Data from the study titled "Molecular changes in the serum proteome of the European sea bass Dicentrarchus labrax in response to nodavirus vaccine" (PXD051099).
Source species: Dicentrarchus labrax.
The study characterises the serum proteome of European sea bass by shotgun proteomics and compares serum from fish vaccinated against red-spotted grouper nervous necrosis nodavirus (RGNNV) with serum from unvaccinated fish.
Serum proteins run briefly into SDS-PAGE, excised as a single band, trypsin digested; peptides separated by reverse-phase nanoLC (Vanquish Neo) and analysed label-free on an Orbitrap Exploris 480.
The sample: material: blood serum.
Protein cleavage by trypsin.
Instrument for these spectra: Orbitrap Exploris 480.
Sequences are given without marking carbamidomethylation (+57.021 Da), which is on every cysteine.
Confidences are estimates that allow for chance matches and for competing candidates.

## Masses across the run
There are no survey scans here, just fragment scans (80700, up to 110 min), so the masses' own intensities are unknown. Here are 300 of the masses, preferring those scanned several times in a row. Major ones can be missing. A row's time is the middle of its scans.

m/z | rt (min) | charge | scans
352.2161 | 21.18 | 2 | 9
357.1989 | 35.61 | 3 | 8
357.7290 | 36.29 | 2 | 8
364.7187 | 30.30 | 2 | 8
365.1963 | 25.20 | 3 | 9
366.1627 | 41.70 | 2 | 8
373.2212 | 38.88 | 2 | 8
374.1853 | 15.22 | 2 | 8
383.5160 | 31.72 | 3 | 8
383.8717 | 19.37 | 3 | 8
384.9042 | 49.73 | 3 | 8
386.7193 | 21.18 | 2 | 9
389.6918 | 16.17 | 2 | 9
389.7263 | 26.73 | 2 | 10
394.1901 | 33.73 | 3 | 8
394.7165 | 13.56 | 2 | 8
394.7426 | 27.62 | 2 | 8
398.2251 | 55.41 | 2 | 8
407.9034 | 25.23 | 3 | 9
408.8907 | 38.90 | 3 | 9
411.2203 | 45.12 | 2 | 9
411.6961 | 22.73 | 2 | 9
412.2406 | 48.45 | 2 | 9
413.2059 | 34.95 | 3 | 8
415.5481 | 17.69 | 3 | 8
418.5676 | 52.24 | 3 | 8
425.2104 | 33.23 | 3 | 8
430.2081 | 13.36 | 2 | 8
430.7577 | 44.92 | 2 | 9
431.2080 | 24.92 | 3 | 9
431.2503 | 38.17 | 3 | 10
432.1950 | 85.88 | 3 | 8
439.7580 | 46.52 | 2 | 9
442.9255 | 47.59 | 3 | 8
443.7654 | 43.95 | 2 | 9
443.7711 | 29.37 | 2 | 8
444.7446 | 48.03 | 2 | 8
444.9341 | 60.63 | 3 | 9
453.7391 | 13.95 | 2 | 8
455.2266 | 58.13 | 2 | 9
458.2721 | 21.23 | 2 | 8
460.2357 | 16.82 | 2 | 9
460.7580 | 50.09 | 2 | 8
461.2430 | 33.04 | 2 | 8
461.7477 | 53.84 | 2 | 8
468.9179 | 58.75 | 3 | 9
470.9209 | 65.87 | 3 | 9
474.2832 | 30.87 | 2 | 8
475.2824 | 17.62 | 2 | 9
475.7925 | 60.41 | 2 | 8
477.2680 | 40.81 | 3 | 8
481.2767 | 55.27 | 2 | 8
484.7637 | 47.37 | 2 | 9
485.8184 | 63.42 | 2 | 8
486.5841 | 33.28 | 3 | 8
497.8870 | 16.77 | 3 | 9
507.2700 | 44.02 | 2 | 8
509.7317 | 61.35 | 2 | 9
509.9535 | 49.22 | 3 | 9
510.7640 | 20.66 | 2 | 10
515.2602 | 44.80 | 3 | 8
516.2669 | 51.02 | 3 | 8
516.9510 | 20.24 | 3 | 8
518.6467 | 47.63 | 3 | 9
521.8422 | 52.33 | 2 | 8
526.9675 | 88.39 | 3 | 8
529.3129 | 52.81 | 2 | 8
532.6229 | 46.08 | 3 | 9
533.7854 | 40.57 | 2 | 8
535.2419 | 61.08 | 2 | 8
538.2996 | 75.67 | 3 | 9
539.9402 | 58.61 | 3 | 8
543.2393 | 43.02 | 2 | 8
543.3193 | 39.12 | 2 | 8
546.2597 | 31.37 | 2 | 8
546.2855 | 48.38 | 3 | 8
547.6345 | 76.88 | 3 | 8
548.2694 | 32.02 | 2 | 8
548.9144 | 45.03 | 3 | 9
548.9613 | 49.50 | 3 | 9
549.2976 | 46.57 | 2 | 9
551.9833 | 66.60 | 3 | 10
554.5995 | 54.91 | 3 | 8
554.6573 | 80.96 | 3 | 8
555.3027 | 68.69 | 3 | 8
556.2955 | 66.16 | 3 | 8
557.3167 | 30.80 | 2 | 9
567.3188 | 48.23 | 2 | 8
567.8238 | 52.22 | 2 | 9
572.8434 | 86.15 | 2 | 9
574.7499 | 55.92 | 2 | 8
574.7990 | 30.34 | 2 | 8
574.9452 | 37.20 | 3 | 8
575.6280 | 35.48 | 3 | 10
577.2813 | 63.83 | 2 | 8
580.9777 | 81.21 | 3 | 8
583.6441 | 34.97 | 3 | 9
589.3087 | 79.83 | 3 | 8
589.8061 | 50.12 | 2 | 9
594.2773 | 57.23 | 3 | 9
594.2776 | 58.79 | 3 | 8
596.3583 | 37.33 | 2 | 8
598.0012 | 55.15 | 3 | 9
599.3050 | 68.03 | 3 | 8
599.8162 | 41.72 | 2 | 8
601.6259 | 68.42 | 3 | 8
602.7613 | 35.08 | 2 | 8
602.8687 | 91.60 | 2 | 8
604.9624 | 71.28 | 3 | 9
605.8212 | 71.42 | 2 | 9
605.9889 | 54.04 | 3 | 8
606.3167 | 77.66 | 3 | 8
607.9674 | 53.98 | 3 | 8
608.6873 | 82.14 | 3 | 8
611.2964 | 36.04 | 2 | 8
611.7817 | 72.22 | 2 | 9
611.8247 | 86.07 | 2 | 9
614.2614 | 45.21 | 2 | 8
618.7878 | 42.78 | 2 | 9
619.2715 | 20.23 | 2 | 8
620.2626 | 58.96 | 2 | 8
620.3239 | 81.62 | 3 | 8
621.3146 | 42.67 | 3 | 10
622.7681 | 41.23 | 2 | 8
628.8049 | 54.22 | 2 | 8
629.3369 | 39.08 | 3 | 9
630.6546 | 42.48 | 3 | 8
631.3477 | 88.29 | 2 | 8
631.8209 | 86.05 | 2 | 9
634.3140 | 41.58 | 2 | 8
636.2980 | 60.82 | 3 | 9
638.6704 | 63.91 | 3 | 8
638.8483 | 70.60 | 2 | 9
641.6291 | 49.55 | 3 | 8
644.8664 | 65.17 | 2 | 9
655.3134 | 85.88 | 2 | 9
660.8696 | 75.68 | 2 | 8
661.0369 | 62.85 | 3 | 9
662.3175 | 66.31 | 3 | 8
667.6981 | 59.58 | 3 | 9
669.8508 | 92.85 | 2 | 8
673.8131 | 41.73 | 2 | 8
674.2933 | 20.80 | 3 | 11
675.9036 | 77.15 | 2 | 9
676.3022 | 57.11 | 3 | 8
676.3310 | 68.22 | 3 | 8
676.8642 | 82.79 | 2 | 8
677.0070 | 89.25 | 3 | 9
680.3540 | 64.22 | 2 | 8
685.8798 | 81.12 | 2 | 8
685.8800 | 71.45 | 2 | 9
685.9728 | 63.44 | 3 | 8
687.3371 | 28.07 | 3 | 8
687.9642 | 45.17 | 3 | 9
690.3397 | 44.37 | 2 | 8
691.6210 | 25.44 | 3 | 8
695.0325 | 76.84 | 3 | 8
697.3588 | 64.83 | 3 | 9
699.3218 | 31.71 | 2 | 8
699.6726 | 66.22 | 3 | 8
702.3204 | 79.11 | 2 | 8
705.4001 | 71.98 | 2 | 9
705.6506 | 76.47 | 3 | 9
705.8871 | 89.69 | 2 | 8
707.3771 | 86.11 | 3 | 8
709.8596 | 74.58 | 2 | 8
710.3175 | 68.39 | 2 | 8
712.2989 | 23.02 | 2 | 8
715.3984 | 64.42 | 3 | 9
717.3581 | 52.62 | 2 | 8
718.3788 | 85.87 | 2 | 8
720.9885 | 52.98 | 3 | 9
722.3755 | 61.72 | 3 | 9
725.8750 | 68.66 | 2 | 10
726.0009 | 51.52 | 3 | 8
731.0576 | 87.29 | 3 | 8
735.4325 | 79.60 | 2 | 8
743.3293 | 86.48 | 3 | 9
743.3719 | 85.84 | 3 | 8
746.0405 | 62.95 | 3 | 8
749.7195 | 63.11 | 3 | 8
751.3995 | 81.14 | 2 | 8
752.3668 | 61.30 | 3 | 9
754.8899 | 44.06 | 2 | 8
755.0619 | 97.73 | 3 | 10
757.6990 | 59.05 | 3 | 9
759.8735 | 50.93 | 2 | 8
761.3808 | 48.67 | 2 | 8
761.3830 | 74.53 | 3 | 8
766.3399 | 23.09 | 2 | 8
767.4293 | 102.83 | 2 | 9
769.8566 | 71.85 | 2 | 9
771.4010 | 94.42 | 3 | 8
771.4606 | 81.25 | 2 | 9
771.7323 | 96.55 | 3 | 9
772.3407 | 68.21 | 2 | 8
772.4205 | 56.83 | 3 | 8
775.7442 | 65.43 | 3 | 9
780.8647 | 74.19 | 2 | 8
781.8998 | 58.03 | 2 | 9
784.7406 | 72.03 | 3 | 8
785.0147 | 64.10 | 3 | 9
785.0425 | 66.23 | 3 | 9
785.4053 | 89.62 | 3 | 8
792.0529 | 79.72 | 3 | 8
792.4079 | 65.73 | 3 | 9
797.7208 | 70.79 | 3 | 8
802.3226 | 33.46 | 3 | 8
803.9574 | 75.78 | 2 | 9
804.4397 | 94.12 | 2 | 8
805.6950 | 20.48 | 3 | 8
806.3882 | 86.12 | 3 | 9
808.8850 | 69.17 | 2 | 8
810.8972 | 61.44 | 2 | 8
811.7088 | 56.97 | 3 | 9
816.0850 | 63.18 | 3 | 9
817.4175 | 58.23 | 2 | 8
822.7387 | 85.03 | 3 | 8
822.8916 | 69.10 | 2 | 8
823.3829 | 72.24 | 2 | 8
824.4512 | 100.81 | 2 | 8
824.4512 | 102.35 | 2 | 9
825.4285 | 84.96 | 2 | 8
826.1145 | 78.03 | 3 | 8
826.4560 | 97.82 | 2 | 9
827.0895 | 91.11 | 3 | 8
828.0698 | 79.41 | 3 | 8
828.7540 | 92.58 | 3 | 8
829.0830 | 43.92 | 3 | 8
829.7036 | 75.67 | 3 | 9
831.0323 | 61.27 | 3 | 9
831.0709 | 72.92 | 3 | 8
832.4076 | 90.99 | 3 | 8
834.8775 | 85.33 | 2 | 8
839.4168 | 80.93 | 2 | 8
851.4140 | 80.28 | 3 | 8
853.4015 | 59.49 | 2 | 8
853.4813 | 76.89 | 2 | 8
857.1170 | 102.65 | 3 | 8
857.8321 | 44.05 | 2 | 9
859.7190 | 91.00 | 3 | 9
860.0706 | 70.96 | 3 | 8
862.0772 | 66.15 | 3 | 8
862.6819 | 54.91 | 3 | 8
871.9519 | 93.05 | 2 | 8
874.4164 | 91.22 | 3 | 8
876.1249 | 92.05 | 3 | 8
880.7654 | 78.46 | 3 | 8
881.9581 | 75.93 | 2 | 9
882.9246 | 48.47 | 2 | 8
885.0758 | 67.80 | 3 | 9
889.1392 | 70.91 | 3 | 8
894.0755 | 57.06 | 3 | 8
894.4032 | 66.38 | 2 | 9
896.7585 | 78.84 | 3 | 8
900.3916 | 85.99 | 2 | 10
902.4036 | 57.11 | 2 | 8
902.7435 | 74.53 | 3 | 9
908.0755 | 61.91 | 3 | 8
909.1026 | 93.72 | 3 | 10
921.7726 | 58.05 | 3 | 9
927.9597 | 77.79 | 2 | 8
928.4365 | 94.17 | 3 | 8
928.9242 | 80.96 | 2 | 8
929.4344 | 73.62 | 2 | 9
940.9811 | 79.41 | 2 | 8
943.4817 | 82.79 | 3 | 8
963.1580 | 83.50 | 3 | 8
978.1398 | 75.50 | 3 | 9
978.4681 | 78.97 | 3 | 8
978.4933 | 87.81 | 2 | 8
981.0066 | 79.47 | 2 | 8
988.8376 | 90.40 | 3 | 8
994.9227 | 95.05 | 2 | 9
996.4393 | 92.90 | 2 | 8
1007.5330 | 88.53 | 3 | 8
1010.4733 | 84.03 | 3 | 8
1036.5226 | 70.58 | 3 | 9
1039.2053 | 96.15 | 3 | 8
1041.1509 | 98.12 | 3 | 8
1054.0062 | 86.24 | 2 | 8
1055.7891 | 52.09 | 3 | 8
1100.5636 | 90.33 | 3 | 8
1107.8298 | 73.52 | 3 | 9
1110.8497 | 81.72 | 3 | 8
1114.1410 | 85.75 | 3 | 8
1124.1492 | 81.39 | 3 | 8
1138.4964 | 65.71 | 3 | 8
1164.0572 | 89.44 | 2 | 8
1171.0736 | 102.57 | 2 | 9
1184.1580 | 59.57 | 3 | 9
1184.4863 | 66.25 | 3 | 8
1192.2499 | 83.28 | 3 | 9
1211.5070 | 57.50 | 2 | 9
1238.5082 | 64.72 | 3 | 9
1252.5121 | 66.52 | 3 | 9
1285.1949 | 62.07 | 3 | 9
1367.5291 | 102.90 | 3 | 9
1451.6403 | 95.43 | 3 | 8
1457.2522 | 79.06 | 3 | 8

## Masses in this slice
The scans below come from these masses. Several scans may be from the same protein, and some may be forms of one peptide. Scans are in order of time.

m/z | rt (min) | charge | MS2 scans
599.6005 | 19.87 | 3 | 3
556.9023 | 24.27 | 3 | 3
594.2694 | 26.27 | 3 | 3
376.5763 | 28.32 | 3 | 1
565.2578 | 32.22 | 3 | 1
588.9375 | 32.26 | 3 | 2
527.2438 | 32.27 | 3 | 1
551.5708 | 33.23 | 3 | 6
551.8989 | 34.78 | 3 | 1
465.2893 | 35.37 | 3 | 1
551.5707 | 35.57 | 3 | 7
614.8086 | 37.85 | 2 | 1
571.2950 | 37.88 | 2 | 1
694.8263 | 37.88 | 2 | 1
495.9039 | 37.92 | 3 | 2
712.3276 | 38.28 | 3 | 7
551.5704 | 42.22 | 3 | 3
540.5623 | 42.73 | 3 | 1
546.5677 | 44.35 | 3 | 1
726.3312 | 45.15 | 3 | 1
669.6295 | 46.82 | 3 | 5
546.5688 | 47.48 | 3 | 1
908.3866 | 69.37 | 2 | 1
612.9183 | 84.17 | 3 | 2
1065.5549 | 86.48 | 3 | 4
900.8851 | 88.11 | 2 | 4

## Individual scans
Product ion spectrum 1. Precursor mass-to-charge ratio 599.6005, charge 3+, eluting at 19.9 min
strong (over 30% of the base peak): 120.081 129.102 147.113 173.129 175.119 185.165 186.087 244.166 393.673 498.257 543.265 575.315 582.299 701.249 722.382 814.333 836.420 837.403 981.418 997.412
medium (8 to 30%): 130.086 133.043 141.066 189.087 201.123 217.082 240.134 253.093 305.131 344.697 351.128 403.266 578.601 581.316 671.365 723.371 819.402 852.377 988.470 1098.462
First choice: ANAHCM(ox)LM(ox)NFGDQKK, 99%
Protein: C-type lectin domain-containing protein (LOC127363565, A0A8P4GFC2)
Marked peaks: y5 575.315 | y1-H2O 129.102 | y7 836.420 | y1 147.113 | imm. F 120.081 | y6 722.382 | b7 814.333 | b2 186.087 | b6 701.249 | y1-NH3 130.086 | y7-NH3 819.402 | y3 403.266 | b6(2+) 351.128 | imm. C(cam) 133.043

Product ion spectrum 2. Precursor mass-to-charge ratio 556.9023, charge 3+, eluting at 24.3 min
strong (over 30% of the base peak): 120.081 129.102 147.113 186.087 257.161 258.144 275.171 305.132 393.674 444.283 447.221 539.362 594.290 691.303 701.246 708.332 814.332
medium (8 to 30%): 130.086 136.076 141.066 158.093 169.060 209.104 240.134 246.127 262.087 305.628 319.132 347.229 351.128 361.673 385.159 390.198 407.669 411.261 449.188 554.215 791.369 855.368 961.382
Relative to scan 1, the neutral mass is about 128.09 Da lighter. Shared peaks include that scan's b2, b6, b6(2+), b7 and y1. Shifted by that mass: that scan's y3 to 275.171 (y2 here), y5 to 447.221 (y4 here), y6 to 594.290 (y5 here), y7 to 708.332 (y6 here).
First choice: ANAHCM(ox)LM(ox)NFGDQK, 99%
Protein: C-type lectin domain-containing protein (LOC127363565, A0A8P4GFC2)
Marked peaks: y2-NH3 258.144 | y4 447.221 | y6 708.332 | y2 275.171 | y1-H2O 129.102 | b6 701.246 | imm. F 120.081 | y5 594.290 | b7 814.332 | y2-H2O 257.161 | y1 147.113 | b2 186.087 | y6-NH3 691.303 | b6(2+) 351.128 | y1-NH3 130.086 | y7-CH4SO 791.369 | b7(2+) 407.669 | y7 855.368 | b2-NH3 169.060 | y3 390.198 | int(AH) 209.104 | b5 554.215 | a2 158.093 | int(M(ox)N) 262.087

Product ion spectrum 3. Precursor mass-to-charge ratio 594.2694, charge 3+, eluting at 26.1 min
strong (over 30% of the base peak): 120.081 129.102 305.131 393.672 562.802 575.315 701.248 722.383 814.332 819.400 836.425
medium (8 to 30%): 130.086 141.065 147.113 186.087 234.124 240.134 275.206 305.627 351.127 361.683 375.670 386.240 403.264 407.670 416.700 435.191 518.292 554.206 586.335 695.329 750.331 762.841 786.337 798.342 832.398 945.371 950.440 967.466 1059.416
Against scan 1, this peptide measures about 15.99 Da lighter. Shared peaks include scan 1's b6, b6(2+), b7, y1, y3, y5, y6 and y7.
First choice: ANAHCM(ox)LMNFGDQKK, 99%
Protein: C-type lectin domain-containing protein (LOC127363565, A0A8P4GFC2)
Marked peaks: y7 836.425 | b7 814.332 | y5 575.315 | y6 722.383 | y1-H2O 129.102 | b6 701.248 | imm. F 120.081 | y7-NH3 819.400 | b2 186.087 | b6(2+) 351.127 | y8 967.466 | b7(2+) 407.670 | y1 147.113 | y3 403.264 | a7 786.337 | b8 945.371 | y3-NH3 386.240 | b7-CH4SO 750.331 | y8-NH3 950.440 | y2 275.206 | b9 1059.416 | y12(2+) 762.841 | y4 518.292 | y1-NH3 130.086

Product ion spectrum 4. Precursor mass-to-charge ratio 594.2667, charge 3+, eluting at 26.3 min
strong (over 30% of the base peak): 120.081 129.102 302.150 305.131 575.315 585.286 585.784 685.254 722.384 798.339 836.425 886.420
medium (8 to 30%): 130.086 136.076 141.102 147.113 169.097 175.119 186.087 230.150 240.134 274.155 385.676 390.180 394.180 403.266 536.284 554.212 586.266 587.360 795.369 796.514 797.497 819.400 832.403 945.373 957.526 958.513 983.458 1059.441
The same precursor as scan 3 and at about the same time. A modification may sit on another residue here, which would move the fragments between the two sites. Recurring here: that scan's b2, b8, y1, y3, y5, y6 and y7.
First choice: ANAHCMLM(ox)NFGDQKK, 99%
Protein: C-type lectin domain-containing protein (LOC127363565, A0A8P4GFC2)
Marked peaks: y1-H2O 129.102 | imm. F 120.081 | y5 575.315 | b7 798.339 | y7 836.425 | b6 685.254 | y6 722.384 | b2 186.087 | y1 147.113 | y7-NH3 819.400 | y8 983.458 | y1-NH3 130.086 | b5 554.212 | y3 403.266 | b8 945.373 | b4 394.180

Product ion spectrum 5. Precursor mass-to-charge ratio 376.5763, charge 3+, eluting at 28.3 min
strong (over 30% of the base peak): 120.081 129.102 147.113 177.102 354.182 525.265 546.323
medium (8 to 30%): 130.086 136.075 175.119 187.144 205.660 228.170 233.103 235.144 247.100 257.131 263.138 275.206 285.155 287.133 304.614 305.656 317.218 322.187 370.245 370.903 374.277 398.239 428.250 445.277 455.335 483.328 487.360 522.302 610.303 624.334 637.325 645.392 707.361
First choice: VKQLLGDVKK, 85%
Protein: La-related protein 7 (larp7, A0A8C4I3V5)
Marked peaks: y1-H2O 129.102 | y5 546.323 | y1 147.113 | b2 228.170 | y1-NH3 130.086 | y3 374.277 | int(KQLL) 483.328 | int(KQL) 370.245 | p-NH3(3+) 370.903 | y2 275.206

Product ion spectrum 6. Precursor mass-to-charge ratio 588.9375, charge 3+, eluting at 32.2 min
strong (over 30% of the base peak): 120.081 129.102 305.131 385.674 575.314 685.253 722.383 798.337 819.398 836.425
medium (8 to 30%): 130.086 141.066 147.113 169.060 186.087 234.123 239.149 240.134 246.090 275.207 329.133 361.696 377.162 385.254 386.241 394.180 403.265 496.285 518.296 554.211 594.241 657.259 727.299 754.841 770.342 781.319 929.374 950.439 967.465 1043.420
Compared with scan 4, the neutral mass is about 15.99 Da lighter. Recurring here: scan 4's b5, b6, b7, y1, y3, y5, y6 and y7. Shifted by that mass: that scan's b8 to 929.374, y8 to 967.465.
First choice: ANAHCMLMNFGDQKK, 99%
Protein: C-type lectin domain-containing protein (LOC127363565, A0A8P4GFC2)
Marked peaks: b7 798.337 | imm. F 120.081 | y5 575.314 | y7 836.425 | b6 685.253 | y6 722.383 | y1-H2O 129.102 | y7-NH3 819.398 | y8 967.465 | b8 929.374 | b5 554.211 | b9 1043.420 | b2 186.087 | y3 403.265 | y8-NH3 950.439 | y1 147.113 | y6(2+) 361.696 | a7 770.342 | b4 394.180 | y2 275.207 | y4 518.296 | y1-NH3 130.086 | int(MN) 246.090 | y3-NH3 386.241 | a6 657.259 | y3-H2O 385.254 | b2-NH3 169.060 | y12(2+) 754.841

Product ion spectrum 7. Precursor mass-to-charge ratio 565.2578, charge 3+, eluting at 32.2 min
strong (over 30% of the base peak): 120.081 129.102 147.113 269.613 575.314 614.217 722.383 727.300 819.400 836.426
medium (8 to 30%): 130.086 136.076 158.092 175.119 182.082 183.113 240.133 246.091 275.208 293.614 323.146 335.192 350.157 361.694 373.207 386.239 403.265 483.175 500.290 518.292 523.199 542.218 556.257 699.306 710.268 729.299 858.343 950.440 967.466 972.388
Against scan 6, the neutral mass is about 71.04 Da lighter. Shared peaks include that scan's y2, y3, y4, y5, y6, y6(2+), y7 and y8. Moved by the same mass: that scan's b4 to 323.146 (b3 here), b5 to 483.175 (b4 here), b6 to 614.217 (b5 here), b7 to 727.300 (b6 here), b8 to 858.343 (b7 here).
First choice: NAHCMLMNFGDQKK, 99%
Protein: C-type lectin domain-containing protein (LOC127363565, A0A8P4GFC2)
Marked peaks: imm. F 120.081 | b6 727.300 | y5 575.314 | b5 614.217 | y1-H2O 129.102 | y7 836.426 | y6 722.383 | y1 147.113 | y7-NH3 819.400 | b4 483.175 | y8 967.466 | b7 858.343 | y1-NH3 130.086 | y6(2+) 361.694 | a6 699.306 | b8 972.388 | y3 403.265 | y8-NH3 950.440 | a2 158.092 | y2 275.208 | b3 323.146 | int(HCML) 542.218 | y3-NH3 386.239 | b6-NH3 710.268 | int(MN) 246.091 | y4 518.292

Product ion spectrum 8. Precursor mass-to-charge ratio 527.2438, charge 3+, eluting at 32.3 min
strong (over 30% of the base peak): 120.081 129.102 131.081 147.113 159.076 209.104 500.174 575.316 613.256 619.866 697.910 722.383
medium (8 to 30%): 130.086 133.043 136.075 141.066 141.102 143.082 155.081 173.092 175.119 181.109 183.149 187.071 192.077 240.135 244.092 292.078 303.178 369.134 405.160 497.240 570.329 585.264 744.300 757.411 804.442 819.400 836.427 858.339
Compared with scan 7, this peptide measures about 114.04 Da lighter. Recurring here: that scan's y1, y5, y6 and y7. Shifted by that mass: scan 7's b3 to 209.104 (b2 here), b4 to 369.134 (b3 here), b5 to 500.174 (b4 here), b6 to 613.256 (b5 here), b7 to 744.300 (b6 here).
First choice: AHCMLMNFGDQKK, 99%
Protein: C-type lectin domain-containing protein (LOC127363565, A0A8P4GFC2)
Marked peaks: y1-H2O 129.102 | imm. F 120.081 | y5 575.316 | b5 613.256 | b2 209.104 | b4 500.174 | y1 147.113 | y6 722.383 | b3 369.134 | y7 836.427 | imm. C(cam) 133.043 | y1-NH3 130.086 | y7-NH3 819.400 | b6 744.300 | a5 585.264 | int(CML) 405.160 | int(DQ) 244.092 | b7 858.339 | a2 181.109 | int(CM) 292.078

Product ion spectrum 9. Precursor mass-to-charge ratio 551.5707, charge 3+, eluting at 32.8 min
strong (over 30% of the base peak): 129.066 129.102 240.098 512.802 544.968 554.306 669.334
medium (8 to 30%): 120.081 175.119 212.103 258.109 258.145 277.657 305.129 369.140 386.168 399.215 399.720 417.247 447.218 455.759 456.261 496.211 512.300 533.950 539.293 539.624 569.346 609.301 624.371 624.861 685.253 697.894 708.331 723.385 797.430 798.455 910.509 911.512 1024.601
Compared with scan 2, the neutral mass is about 15.99 Da lighter. The peaks in common include scan 2's y4 and y6. Shifted by that mass: scan 2's b6 to 685.253.
First choice: ANAHCMLM(ox)NFGDQK, 55%
Protein: C-type lectin domain-containing protein (LOC127363565, A0A8P4GFC2), if the peptide is right
Marked peaks: y1-H2O 129.102 | b3-NH3 240.098 | y4 447.218 | y2-NH3 258.145 | b6 685.253 | y6 708.331 | imm. F 120.081
Another precursor seems to contribute: QQEQLLLKDHLER, charge 3, m/z 550.64; its peaks: y1 175.119 | b3 386.168 | y3 417.247 | y4 554.306 | y5 669.334 | y6 797.430 | y7 910.509

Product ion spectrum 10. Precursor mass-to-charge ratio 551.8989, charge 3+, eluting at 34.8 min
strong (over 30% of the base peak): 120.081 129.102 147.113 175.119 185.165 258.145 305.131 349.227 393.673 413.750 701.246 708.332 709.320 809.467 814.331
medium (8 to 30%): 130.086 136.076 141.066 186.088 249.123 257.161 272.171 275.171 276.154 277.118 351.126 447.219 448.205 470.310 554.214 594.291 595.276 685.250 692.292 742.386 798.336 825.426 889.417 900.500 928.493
Against scan 2, this peptide measures about 15.01 Da lighter. The peaks in common include that scan's b5, b6, b6(2+), b7, y1, y2, y4 and y5.
First choice: ANAHCM(ox)LMN(deam)FGDQK, 70%; or ANAHCM(ox)LMNFGDQ(deam)K, 15%
These differ only in where the modification sits.
Protein: C-type lectin domain-containing protein (LOC127363565, A0A8P4GFC2)
Marked peaks, assuming the first: imm. F 120.081 | y1-H2O 129.102 | y6 709.320 | y2-NH3 258.145 | b6 701.246 | b7 814.331 | y1 147.113 | y4 447.219 | y2 275.171 | b2 186.088 | y1-NH3 130.086 | y2-H2O 257.161 | y5 594.291 | b5 554.214 | b6(2+) 351.126 | y6-NH3 692.292

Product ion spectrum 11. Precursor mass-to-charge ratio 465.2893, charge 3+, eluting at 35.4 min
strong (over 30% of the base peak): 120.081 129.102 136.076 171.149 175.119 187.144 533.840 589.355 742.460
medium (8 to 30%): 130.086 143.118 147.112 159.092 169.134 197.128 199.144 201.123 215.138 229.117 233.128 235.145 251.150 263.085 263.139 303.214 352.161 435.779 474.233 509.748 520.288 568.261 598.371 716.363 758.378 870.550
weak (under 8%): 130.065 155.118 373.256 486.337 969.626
First choice: VVEPVKGAQIVVR, 99%
Protein: Si:dkey-93h22.7 (A0A8C4ILU7)
Marked peaks: a2 171.149 | y7 742.460 | y11-H2O(2+) 589.355 | y1 175.119 | y10(2+) 533.840 | b2 199.144 | y8(2+) 435.779 | y8 870.550 | y4 486.337 | y3 373.256 | y9 969.626

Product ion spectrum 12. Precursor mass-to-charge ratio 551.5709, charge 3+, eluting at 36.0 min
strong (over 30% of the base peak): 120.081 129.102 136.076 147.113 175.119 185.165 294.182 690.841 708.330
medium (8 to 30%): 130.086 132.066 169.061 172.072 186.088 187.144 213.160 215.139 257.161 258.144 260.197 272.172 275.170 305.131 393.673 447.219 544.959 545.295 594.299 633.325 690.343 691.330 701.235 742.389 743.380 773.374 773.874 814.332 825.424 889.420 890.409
Compared with scan 2, this peptide measures about 15.99 Da lighter. Shared peaks include that scan's b2, b7, y1, y2, y4 and y6.
First choice: ANAHCM(ox)LMNFGDQK, 95%; or ANAHCMLM(ox)NFGDQK, 5%
These differ only in where the modification sits.
Protein: C-type lectin domain-containing protein (LOC127363565, A0A8P4GFC2)
Marked peaks, assuming the first: y1-H2O 129.102 | imm. F 120.081 | y1 147.113 | y6 708.330 | y1-NH3 130.086 | y4 447.219 | y2-NH3 258.144 | y2 275.170 | b2 186.088 | b7 814.332 | b2-NH3 169.061 | y2-H2O 257.161

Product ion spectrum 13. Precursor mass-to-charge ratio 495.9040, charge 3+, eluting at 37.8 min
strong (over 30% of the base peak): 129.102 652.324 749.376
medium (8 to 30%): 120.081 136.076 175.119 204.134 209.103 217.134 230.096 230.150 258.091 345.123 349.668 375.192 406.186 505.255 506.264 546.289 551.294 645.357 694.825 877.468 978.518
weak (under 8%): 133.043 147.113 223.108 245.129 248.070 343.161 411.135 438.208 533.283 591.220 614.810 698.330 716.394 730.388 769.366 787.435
First choice: PCSYTKPFVCAR, 99%
Protein: C-type lectin domain-containing protein (LOC127363565, A0A8P4GFC2)
Marked peaks: y6 749.376 | y5 652.324 | y6(2+) 375.192 | y4 505.255 | b2 258.091 | a2 230.096 | y11(2+) 694.825 | int(TK) 230.150 | int(PF-CO) 217.134 | imm. Y 136.076 | y3 406.186 | y1 175.119 | b3 345.123 | imm. F 120.081 | y7 877.468 | y8 978.518 | imm. C(cam) 133.043 | int(CS) 248.070 | y10(2+) 614.810 | int(PF) 245.129 | b5-H2O 591.220 | int(CSY) 411.135

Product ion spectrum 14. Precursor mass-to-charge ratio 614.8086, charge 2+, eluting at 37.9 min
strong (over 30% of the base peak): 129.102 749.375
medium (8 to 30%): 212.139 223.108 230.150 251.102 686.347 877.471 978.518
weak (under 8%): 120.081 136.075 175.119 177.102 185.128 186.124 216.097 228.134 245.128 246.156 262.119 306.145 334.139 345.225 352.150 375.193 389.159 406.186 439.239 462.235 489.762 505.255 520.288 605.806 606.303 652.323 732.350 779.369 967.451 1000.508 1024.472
Compared with scan 13, this peptide measures about 257.09 Da lighter. Shared peaks include scan 13's y1, y3, y4, y5, y6, y6(2+), y7 and y8.
First choice: SYTKPFVCAR, 99%
Protein: C-type lectin domain-containing protein (LOC127363565, A0A8P4GFC2)
Marked peaks: y6 749.375 | a2 223.108 | int(TK) 230.150 | b2 251.102 | y8 978.518 | int(TK-H2O) 212.139 | y7 877.471 | y6(2+) 375.193 | y5 652.323 | y7(2+) 439.239 | y1 175.119 | b3 352.150 | imm. Y 136.075 | y6-NH3 732.350 | y4 505.255 | b4-H2O 462.235 | y3 406.186 | p-NH3(2+) 606.303 | p-H2O(2+) 605.806 | imm. F 120.081 | y3-NH3 389.159 | y8(2+) 489.762 | int(PF) 245.128 | y2 246.156 | b3-H2O 334.139

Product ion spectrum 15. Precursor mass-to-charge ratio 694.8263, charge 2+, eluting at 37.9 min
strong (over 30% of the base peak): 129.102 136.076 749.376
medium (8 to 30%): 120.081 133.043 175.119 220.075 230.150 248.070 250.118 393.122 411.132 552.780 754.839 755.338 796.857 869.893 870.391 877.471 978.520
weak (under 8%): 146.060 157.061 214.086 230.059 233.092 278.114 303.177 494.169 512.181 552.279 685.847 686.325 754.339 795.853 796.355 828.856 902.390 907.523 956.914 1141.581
Compared with scan 13, this peptide measures about 97.05 Da lighter. Shared peaks include scan 13's y1, y6, y7 and y8. Moved by the same mass: scan 13's b3 to 248.070 (b2 here).
First choice: CSYTKPFVCAR, 99%
Protein: C-type lectin domain-containing protein (LOC127363565, A0A8P4GFC2)
Marked peaks: y6 749.376 | imm. Y 136.076 | y8 978.520 | b2 248.070 | y7 877.471 | imm. F 120.081 | b3-H2O 393.122 | b3 411.132 | int(TK) 230.150 | y1 175.119 | a2 220.075 | a1 133.043 | y9 1141.581 | b4 512.181 | b2-H2O 230.059 | b4-H2O 494.169

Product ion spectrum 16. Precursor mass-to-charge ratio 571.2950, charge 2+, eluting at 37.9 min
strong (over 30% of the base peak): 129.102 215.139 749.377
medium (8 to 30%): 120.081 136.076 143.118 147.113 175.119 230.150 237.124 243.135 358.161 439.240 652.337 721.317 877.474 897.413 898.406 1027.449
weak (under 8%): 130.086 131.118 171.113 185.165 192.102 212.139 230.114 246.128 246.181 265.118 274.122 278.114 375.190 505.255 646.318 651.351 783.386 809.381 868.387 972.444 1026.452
Compared with scan 14, this peptide measures about 87.03 Da lighter. Recurring here: scan 14's y1, y4, y6, y6(2+), y7 and y7(2+). Moved by the same mass: that scan's b3 to 265.118 (b2 here).
First choice: YTKPFVCAR, 95%
Protein: C-type lectin domain-containing protein (LOC127363565, A0A8P4GFC2)
Marked peaks: y6 749.377 | imm. Y 136.076 | y1 175.119 | a2 237.124 | imm. F 120.081 | y7(2+) 439.240 | y7 877.474 | y6(2+) 375.190 | y4 505.255 | b2 265.118

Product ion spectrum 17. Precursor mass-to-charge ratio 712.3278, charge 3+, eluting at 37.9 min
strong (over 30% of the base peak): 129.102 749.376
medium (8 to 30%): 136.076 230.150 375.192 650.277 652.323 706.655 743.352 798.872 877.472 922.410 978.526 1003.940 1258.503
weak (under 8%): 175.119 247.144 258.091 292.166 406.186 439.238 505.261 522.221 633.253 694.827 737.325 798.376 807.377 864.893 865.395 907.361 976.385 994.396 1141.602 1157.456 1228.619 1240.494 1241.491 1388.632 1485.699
Against scan 13, this peptide measures about 649.27 Da heavier. The peaks in common include scan 13's y1, y3, y5, y6, y6(2+), y7, y8 and y11(2+). Moved by the same mass: scan 13's b2 to 907.361 (b7 here), b3 to 994.396 (b8 here).
First choice: KYDDQPCSYTKPFVCAR, 99%
Protein: C-type lectin domain-containing protein (LOC127363565, A0A8P4GFC2)
Marked peaks: y6 749.376 | y12(2+) 743.352 | imm. Y 136.076 | y6(2+) 375.192 | y16(2+) 1003.940 | y13-NH3(2+) 798.872 | y15(2+) 922.410 | y8 978.526 | int(TK) 230.150 | y7 877.472 | b10 1258.503 | b5 650.277 | y5 652.323 | p-NH3(3+) 706.655 | b4 522.221 | b9 1157.456 | y12 1485.699 | b5-NH3 633.253 | b8 994.396 | y1 175.119 | y10 1228.619 | int(PCSYTK) 737.325 | y3 406.186 | b14(2+) 865.395 | y13-H2O(2+) 798.376 | int(PC) 258.091 | y7(2+) 439.238 | int(FV) 247.144 | y14(2+) 864.893 | b2 292.166 | b10-H2O 13C 1241.491 | y11 1388.632 | b10-H2O 1240.494 | b8-H2O 976.385 | b7 907.361 | y13(2+) 807.377 | y11(2+) 694.827

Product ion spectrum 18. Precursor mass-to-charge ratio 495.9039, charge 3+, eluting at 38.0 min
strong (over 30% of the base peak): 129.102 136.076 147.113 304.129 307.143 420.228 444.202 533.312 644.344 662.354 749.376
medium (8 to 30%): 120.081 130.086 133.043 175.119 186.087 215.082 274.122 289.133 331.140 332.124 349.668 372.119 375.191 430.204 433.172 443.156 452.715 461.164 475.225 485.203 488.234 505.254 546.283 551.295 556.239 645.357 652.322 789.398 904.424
The same precursor as scan 13 and at about the same time. The peaks in common include that scan's y1, y4, y5, y6 and y6(2+).
First choice: PCSYTKPFVCAR, 80%
Protein: C-type lectin domain-containing protein (LOC127363565, A0A8P4GFC2), if the peptide is right
Marked peaks: y6 749.376 | imm. Y 136.076 | imm. C(cam) 133.043 | y5 652.322 | y1 175.119 | imm. F 120.081 | y4 505.254 | y6(2+) 375.191

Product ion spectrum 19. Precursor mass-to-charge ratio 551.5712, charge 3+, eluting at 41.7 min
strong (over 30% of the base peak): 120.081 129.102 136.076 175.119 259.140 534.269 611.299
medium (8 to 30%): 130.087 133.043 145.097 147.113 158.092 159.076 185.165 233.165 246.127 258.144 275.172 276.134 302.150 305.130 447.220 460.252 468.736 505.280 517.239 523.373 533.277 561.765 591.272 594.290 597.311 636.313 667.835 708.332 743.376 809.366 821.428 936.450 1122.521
First choice: ANAHCMLM(ox)NFGDQK, 45%; or ANAHCM(ox)LMNFGDQK, 45%
These differ only in where the modification sits.
Protein: C-type lectin domain-containing protein (LOC127363565, A0A8P4GFC2)
Marked peaks, assuming the first: imm. F 120.081 | y1-H2O 129.102 | y1 147.113 | y6 708.332 | y2-NH3 258.144 | y4 447.220 | y1-NH3 130.087 | y5 594.290 | imm. C(cam) 133.043 | a2 158.092 | y2 275.172

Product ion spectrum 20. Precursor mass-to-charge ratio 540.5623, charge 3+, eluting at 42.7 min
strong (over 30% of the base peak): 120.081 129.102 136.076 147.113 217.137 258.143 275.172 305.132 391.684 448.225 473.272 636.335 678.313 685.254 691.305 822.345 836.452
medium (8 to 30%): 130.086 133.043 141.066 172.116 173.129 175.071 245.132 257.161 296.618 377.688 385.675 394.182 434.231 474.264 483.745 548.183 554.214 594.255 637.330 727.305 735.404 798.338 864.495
Against scan 2, this peptide measures about 49.02 Da lighter. The peaks in common include scan 2's b5, y1 and y2.
First choice: ANAHCMLMN(-nh3)FGDQK, 70%
Protein: C-type lectin domain-containing protein (LOC127363565, A0A8P4GFC2), if the peptide is right
Marked peaks: y1-H2O 129.102 | y7 822.345 | imm. F 120.081 | y6 691.305 | y2-NH3 258.143 | b6 685.254 | y1 147.113 | y2 275.172 | b5 554.214 | b7 798.338 | y2-H2O 257.161 | y1-NH3 130.086 | imm. C(cam) 133.043 | b4 394.182

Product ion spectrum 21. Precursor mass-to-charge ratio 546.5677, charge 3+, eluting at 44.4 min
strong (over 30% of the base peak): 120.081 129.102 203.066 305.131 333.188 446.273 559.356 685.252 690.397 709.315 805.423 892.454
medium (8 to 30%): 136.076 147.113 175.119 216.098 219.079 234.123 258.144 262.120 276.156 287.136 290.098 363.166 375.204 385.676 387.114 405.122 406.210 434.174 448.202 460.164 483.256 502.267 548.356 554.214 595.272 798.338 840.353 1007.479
Compared with scan 6, the neutral mass is about 127.11 Da lighter. The peaks in common include that scan's b5, b6, b7 and y1. Shifted by that mass: that scan's y3 to 276.156 (y2 here), y5 to 448.202 (y4 here), y6 to 595.272 (y5 here), y7 to 709.315 (y6 here), y8 to 840.353 (y7 here).
First choice: ANAHCMLMNFGDQ(deam)K, 99%
Protein: C-type lectin domain-containing protein (LOC127363565, A0A8P4GFC2)
Marked peaks: imm. F 120.081 | y1-H2O 129.102 | b6 685.252 | y6 709.315 | b7 798.338 | y5 595.272 | y4 448.202 | y2 276.156 | y1 147.113 | y2-H2O 258.144 | y7 840.353 | b5 554.214

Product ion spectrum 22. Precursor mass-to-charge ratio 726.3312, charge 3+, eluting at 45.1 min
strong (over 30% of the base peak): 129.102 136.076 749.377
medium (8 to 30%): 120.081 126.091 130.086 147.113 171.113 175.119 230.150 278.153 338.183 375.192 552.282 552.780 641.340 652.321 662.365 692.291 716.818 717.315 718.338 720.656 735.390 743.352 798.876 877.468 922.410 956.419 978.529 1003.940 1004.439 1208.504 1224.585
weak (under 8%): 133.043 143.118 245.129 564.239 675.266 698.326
Relative to scan 17, this peptide measures about 42.01 Da heavier. Shared peaks include that scan's y5, y6, y6(2+), y7, y8, y12(2+), y15(2+) and y16(2+). Shifted by that mass: scan 17's b5 to 692.291.
First choice: (ac)-KYDDQPCSYTKPFVCAR, 90%
Protein: C-type lectin domain-containing protein (LOC127363565, A0A8P4GFC2)
Marked peaks: y6 749.377 | imm. Y 136.076 | y1 175.119 | y12(2+) 743.352 | p-NH3(3+) 720.656 | b1 171.113 | int(TK) 230.150 | imm. F 120.081 | y6(2+) 375.192 | y15(2+) 922.410 | y8 978.529 | y7 877.468 | b5 692.291 | y16(2+) 13C 1004.439 | y13-NH3(2+) 798.876 | y5 652.321 | y16(2+) 1003.940 | b5-NH3 675.266 | int(PF) 245.129 | imm. C(cam) 133.043 | a1 143.118

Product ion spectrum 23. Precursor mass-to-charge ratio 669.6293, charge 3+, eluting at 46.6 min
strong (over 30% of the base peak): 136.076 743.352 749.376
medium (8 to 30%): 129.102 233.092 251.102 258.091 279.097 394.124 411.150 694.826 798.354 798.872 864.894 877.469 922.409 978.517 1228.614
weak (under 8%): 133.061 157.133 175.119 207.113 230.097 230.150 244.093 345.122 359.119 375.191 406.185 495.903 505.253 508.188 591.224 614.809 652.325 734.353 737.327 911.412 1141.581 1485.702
Against scan 17, this peptide measures about 128.10 Da lighter. Shared peaks include scan 17's y7, y8, y10, y11(2+), y12, y12(2+), y14(2+) and y15(2+). Shifted by that mass: scan 17's b4 to 394.124 (b3 here).
First choice: YDDQPCSYTKPFVCAR, 99%
Protein: C-type lectin domain-containing protein (LOC127363565, A0A8P4GFC2)
Marked peaks: imm. Y 136.076 | y12(2+) 743.352 | y6 749.376 | b2 279.097 | a2 251.102 | y13-NH3(2+) 798.872 | y8 978.517 | b3 394.124 | y10 1228.614 | int(PC) 258.091 | y7 877.469 | y11(2+) 694.826 | y15(2+) 922.409 | y14(2+) 864.894 | y9 1141.581 | int(DQ) 244.093 | int(PCSYTK) 737.327 | int(PCS) 345.122 | y6(2+) 375.191 | y12 1485.702 | int(PC-CO) 230.097 | y4 505.253 | int(TK) 230.150 | y5 652.325 | y10(2+) 614.809 | y3 406.185 | y12-H2O(2+) 734.353 | y1 175.119 | int(DDQ) 359.119 | int(PCSY) 508.188

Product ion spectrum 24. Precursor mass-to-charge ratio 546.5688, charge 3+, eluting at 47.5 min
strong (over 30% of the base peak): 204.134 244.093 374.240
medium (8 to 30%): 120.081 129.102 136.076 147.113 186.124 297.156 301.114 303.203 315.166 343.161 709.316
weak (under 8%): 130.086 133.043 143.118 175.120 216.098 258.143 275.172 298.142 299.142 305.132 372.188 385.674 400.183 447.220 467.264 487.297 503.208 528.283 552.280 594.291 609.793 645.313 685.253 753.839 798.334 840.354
Same precursor as scan 21, but 3 min later. A modification may sit on another residue here, which would move the fragments between the two sites. Recurring here: scan 21's b6, b7, y1, y6 and y7.
First choice: ANAHCMLMN(deam)FGDQK, 99%
Protein: C-type lectin domain-containing protein (LOC127363565, A0A8P4GFC2)
Marked peaks: y1-H2O 129.102 | imm. F 120.081 | y1 147.113 | y6 709.316 | y5 594.291 | y1-NH3 130.086 | b6 685.253 | b7 798.334 | y3-H2O 372.188 | y2-NH3 258.143 | y4 447.220 | y7 840.354 | imm. C(cam) 133.043 | y2 275.172

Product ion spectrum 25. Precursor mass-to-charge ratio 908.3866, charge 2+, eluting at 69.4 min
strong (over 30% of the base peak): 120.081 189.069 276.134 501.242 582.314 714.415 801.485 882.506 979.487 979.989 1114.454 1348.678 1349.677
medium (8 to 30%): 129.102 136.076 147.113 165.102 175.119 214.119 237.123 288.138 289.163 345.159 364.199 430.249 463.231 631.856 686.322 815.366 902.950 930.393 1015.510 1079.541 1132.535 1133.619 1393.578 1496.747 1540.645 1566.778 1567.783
First choice: FQFNFW(ox)DEGQPDNR, 70%
Protein: C-type lectin domain-containing protein (LOC127363565, A0A8P4GFC2) (or a close relative), if the peptide is right
Marked peaks: imm. F 120.081 | y9-H2O 1114.454 | b2 276.134 | y4 501.242 | y2 289.163 | y1 175.119 | y12 1540.645 | y7 815.366 | y6 686.322 | y8 930.393 | y11 1393.578

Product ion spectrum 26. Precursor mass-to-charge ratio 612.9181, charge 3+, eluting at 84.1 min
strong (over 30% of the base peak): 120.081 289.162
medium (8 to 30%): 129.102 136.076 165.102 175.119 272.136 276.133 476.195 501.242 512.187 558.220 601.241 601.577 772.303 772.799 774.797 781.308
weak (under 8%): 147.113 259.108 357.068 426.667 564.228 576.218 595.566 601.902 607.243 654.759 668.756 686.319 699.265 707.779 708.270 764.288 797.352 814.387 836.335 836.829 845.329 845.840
First choice: FQFNFWDQGQPDNR + a calcium ion in place of two protons (+37.947 Da) (site open), 90%
Protein: C-type lectin domain-containing protein (LOC127363565, A0A8P4GFC2)
Marked peaks: imm. F 120.081 | y2 289.162 | y12(2+) 781.308 | y1 175.119 | b2 276.133 | y12-NH3(2+) 772.799 | y4 501.242 | y12-H2O(2+) 772.303 | y2-NH3 272.136 | y13-NH3(2+) 836.829 | p-NH3(3+) 607.243 | y7 814.387 | y11(2+) 707.779 | b2-NH3 259.108 | y6 686.319 | y13-H2O(2+) 836.335 | y13(2+) 845.329 | y11-NH3(2+) 699.265 | y7-NH3 797.352

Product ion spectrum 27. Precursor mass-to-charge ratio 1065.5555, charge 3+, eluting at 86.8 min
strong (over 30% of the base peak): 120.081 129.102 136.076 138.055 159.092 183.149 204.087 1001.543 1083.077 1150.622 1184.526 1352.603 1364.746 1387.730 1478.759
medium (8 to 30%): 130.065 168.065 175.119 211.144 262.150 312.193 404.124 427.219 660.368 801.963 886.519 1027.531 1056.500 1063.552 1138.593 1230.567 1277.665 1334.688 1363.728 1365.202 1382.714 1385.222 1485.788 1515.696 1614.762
First choice: no reliable match

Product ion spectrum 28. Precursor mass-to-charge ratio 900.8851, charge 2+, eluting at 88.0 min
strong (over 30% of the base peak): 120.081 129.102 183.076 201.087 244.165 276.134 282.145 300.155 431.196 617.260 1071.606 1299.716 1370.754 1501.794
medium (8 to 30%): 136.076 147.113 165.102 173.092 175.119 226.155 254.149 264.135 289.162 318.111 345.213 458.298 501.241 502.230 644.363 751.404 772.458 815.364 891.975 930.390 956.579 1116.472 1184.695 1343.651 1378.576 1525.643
First choice: unidentified

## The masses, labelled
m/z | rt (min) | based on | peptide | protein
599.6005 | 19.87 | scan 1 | ANAHCM(ox)LM(ox)NFGDQKK | C-type lectin domain-containing protein (A0A8P4GFC2)
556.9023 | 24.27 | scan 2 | ANAHCM(ox)LM(ox)NFGDQK | C-type lectin domain-containing protein (A0A8P4GFC2)
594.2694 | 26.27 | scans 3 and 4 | ANAHCMLM(ox)NFGDQKK | C-type lectin domain-containing protein (A0A8P4GFC2)
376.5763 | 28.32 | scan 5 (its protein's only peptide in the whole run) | VKQLLGDVKK | larp7 (rests on one peptide)
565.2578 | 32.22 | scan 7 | NAHCMLMNFGDQKK | C-type lectin domain-containing protein (A0A8P4GFC2)
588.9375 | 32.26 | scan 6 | ANAHCMLMNFGDQKK | C-type lectin domain-containing protein (A0A8P4GFC2)
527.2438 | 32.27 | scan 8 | AHCMLMNFGDQKK | C-type lectin domain-containing protein (A0A8P4GFC2)
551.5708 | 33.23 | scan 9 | ANAHCMLM(ox)NFGDQK (uncertain) | C-type lectin domain-containing protein (A0A8P4GFC2), if the peptide is right
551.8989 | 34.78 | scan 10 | ANAHCM(ox)LMN(deam)FGDQK (site uncertain) | C-type lectin domain-containing protein (A0A8P4GFC2)
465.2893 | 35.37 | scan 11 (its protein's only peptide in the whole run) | VVEPVKGAQIVVR | Si:dkey-93h22.7 (A0A8C4ILU7) (rests on one peptide)
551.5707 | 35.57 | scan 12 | ANAHCM(ox)LMNFGDQK (site uncertain) | C-type lectin domain-containing protein (A0A8P4GFC2)
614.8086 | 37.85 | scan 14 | SYTKPFVCAR | C-type lectin domain-containing protein (A0A8P4GFC2)
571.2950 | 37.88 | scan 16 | YTKPFVCAR | C-type lectin domain-containing protein (A0A8P4GFC2)
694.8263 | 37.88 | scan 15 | CSYTKPFVCAR | C-type lectin domain-containing protein (A0A8P4GFC2)
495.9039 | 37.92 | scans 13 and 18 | PCSYTKPFVCAR | C-type lectin domain-containing protein (A0A8P4GFC2)
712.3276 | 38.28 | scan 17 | KYDDQPCSYTKPFVCAR | C-type lectin domain-containing protein (A0A8P4GFC2)
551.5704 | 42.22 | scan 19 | ANAHCMLM(ox)NFGDQK (site uncertain) | C-type lectin domain-containing protein (A0A8P4GFC2)
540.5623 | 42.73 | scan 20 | ANAHCMLMN(-nh3)FGDQK (uncertain) | C-type lectin domain-containing protein (A0A8P4GFC2), if the peptide is right
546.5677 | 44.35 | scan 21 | ANAHCMLMNFGDQ(deam)K | C-type lectin domain-containing protein (A0A8P4GFC2)
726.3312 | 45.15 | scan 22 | (ac)-KYDDQPCSYTKPFVCAR | C-type lectin domain-containing protein (A0A8P4GFC2)
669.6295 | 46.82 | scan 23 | YDDQPCSYTKPFVCAR | C-type lectin domain-containing protein (A0A8P4GFC2)
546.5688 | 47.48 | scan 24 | ANAHCMLMN(deam)FGDQK | C-type lectin domain-containing protein (A0A8P4GFC2)
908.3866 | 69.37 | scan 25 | FQFNFW(ox)DEGQPDNR (uncertain) | C-type lectin domain-containing protein (A0A8P4GFC2) (or a close relative), if the peptide is right
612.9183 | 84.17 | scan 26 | FQFNFWDQGQPDNR + a calcium ion in place of two protons (+37.947 Da) (site open) | C-type lectin domain-containing protein (A0A8P4GFC2)
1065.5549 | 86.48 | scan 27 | unknown | -
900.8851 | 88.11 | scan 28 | unknown | -

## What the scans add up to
- Scans 1, 2, 3, 4, 6, 7, 8, 10, 12, 13, 14, 15, 16, 17, 19, 21, 22, 23, 24 and 26: 11 peptides of C-type lectin domain-containing protein (LOC127363565, A0A8P4GFC2). These scans cover residues 126-170 of its 172 residues. Scans 9, 18, 20 and 25 may belong here too.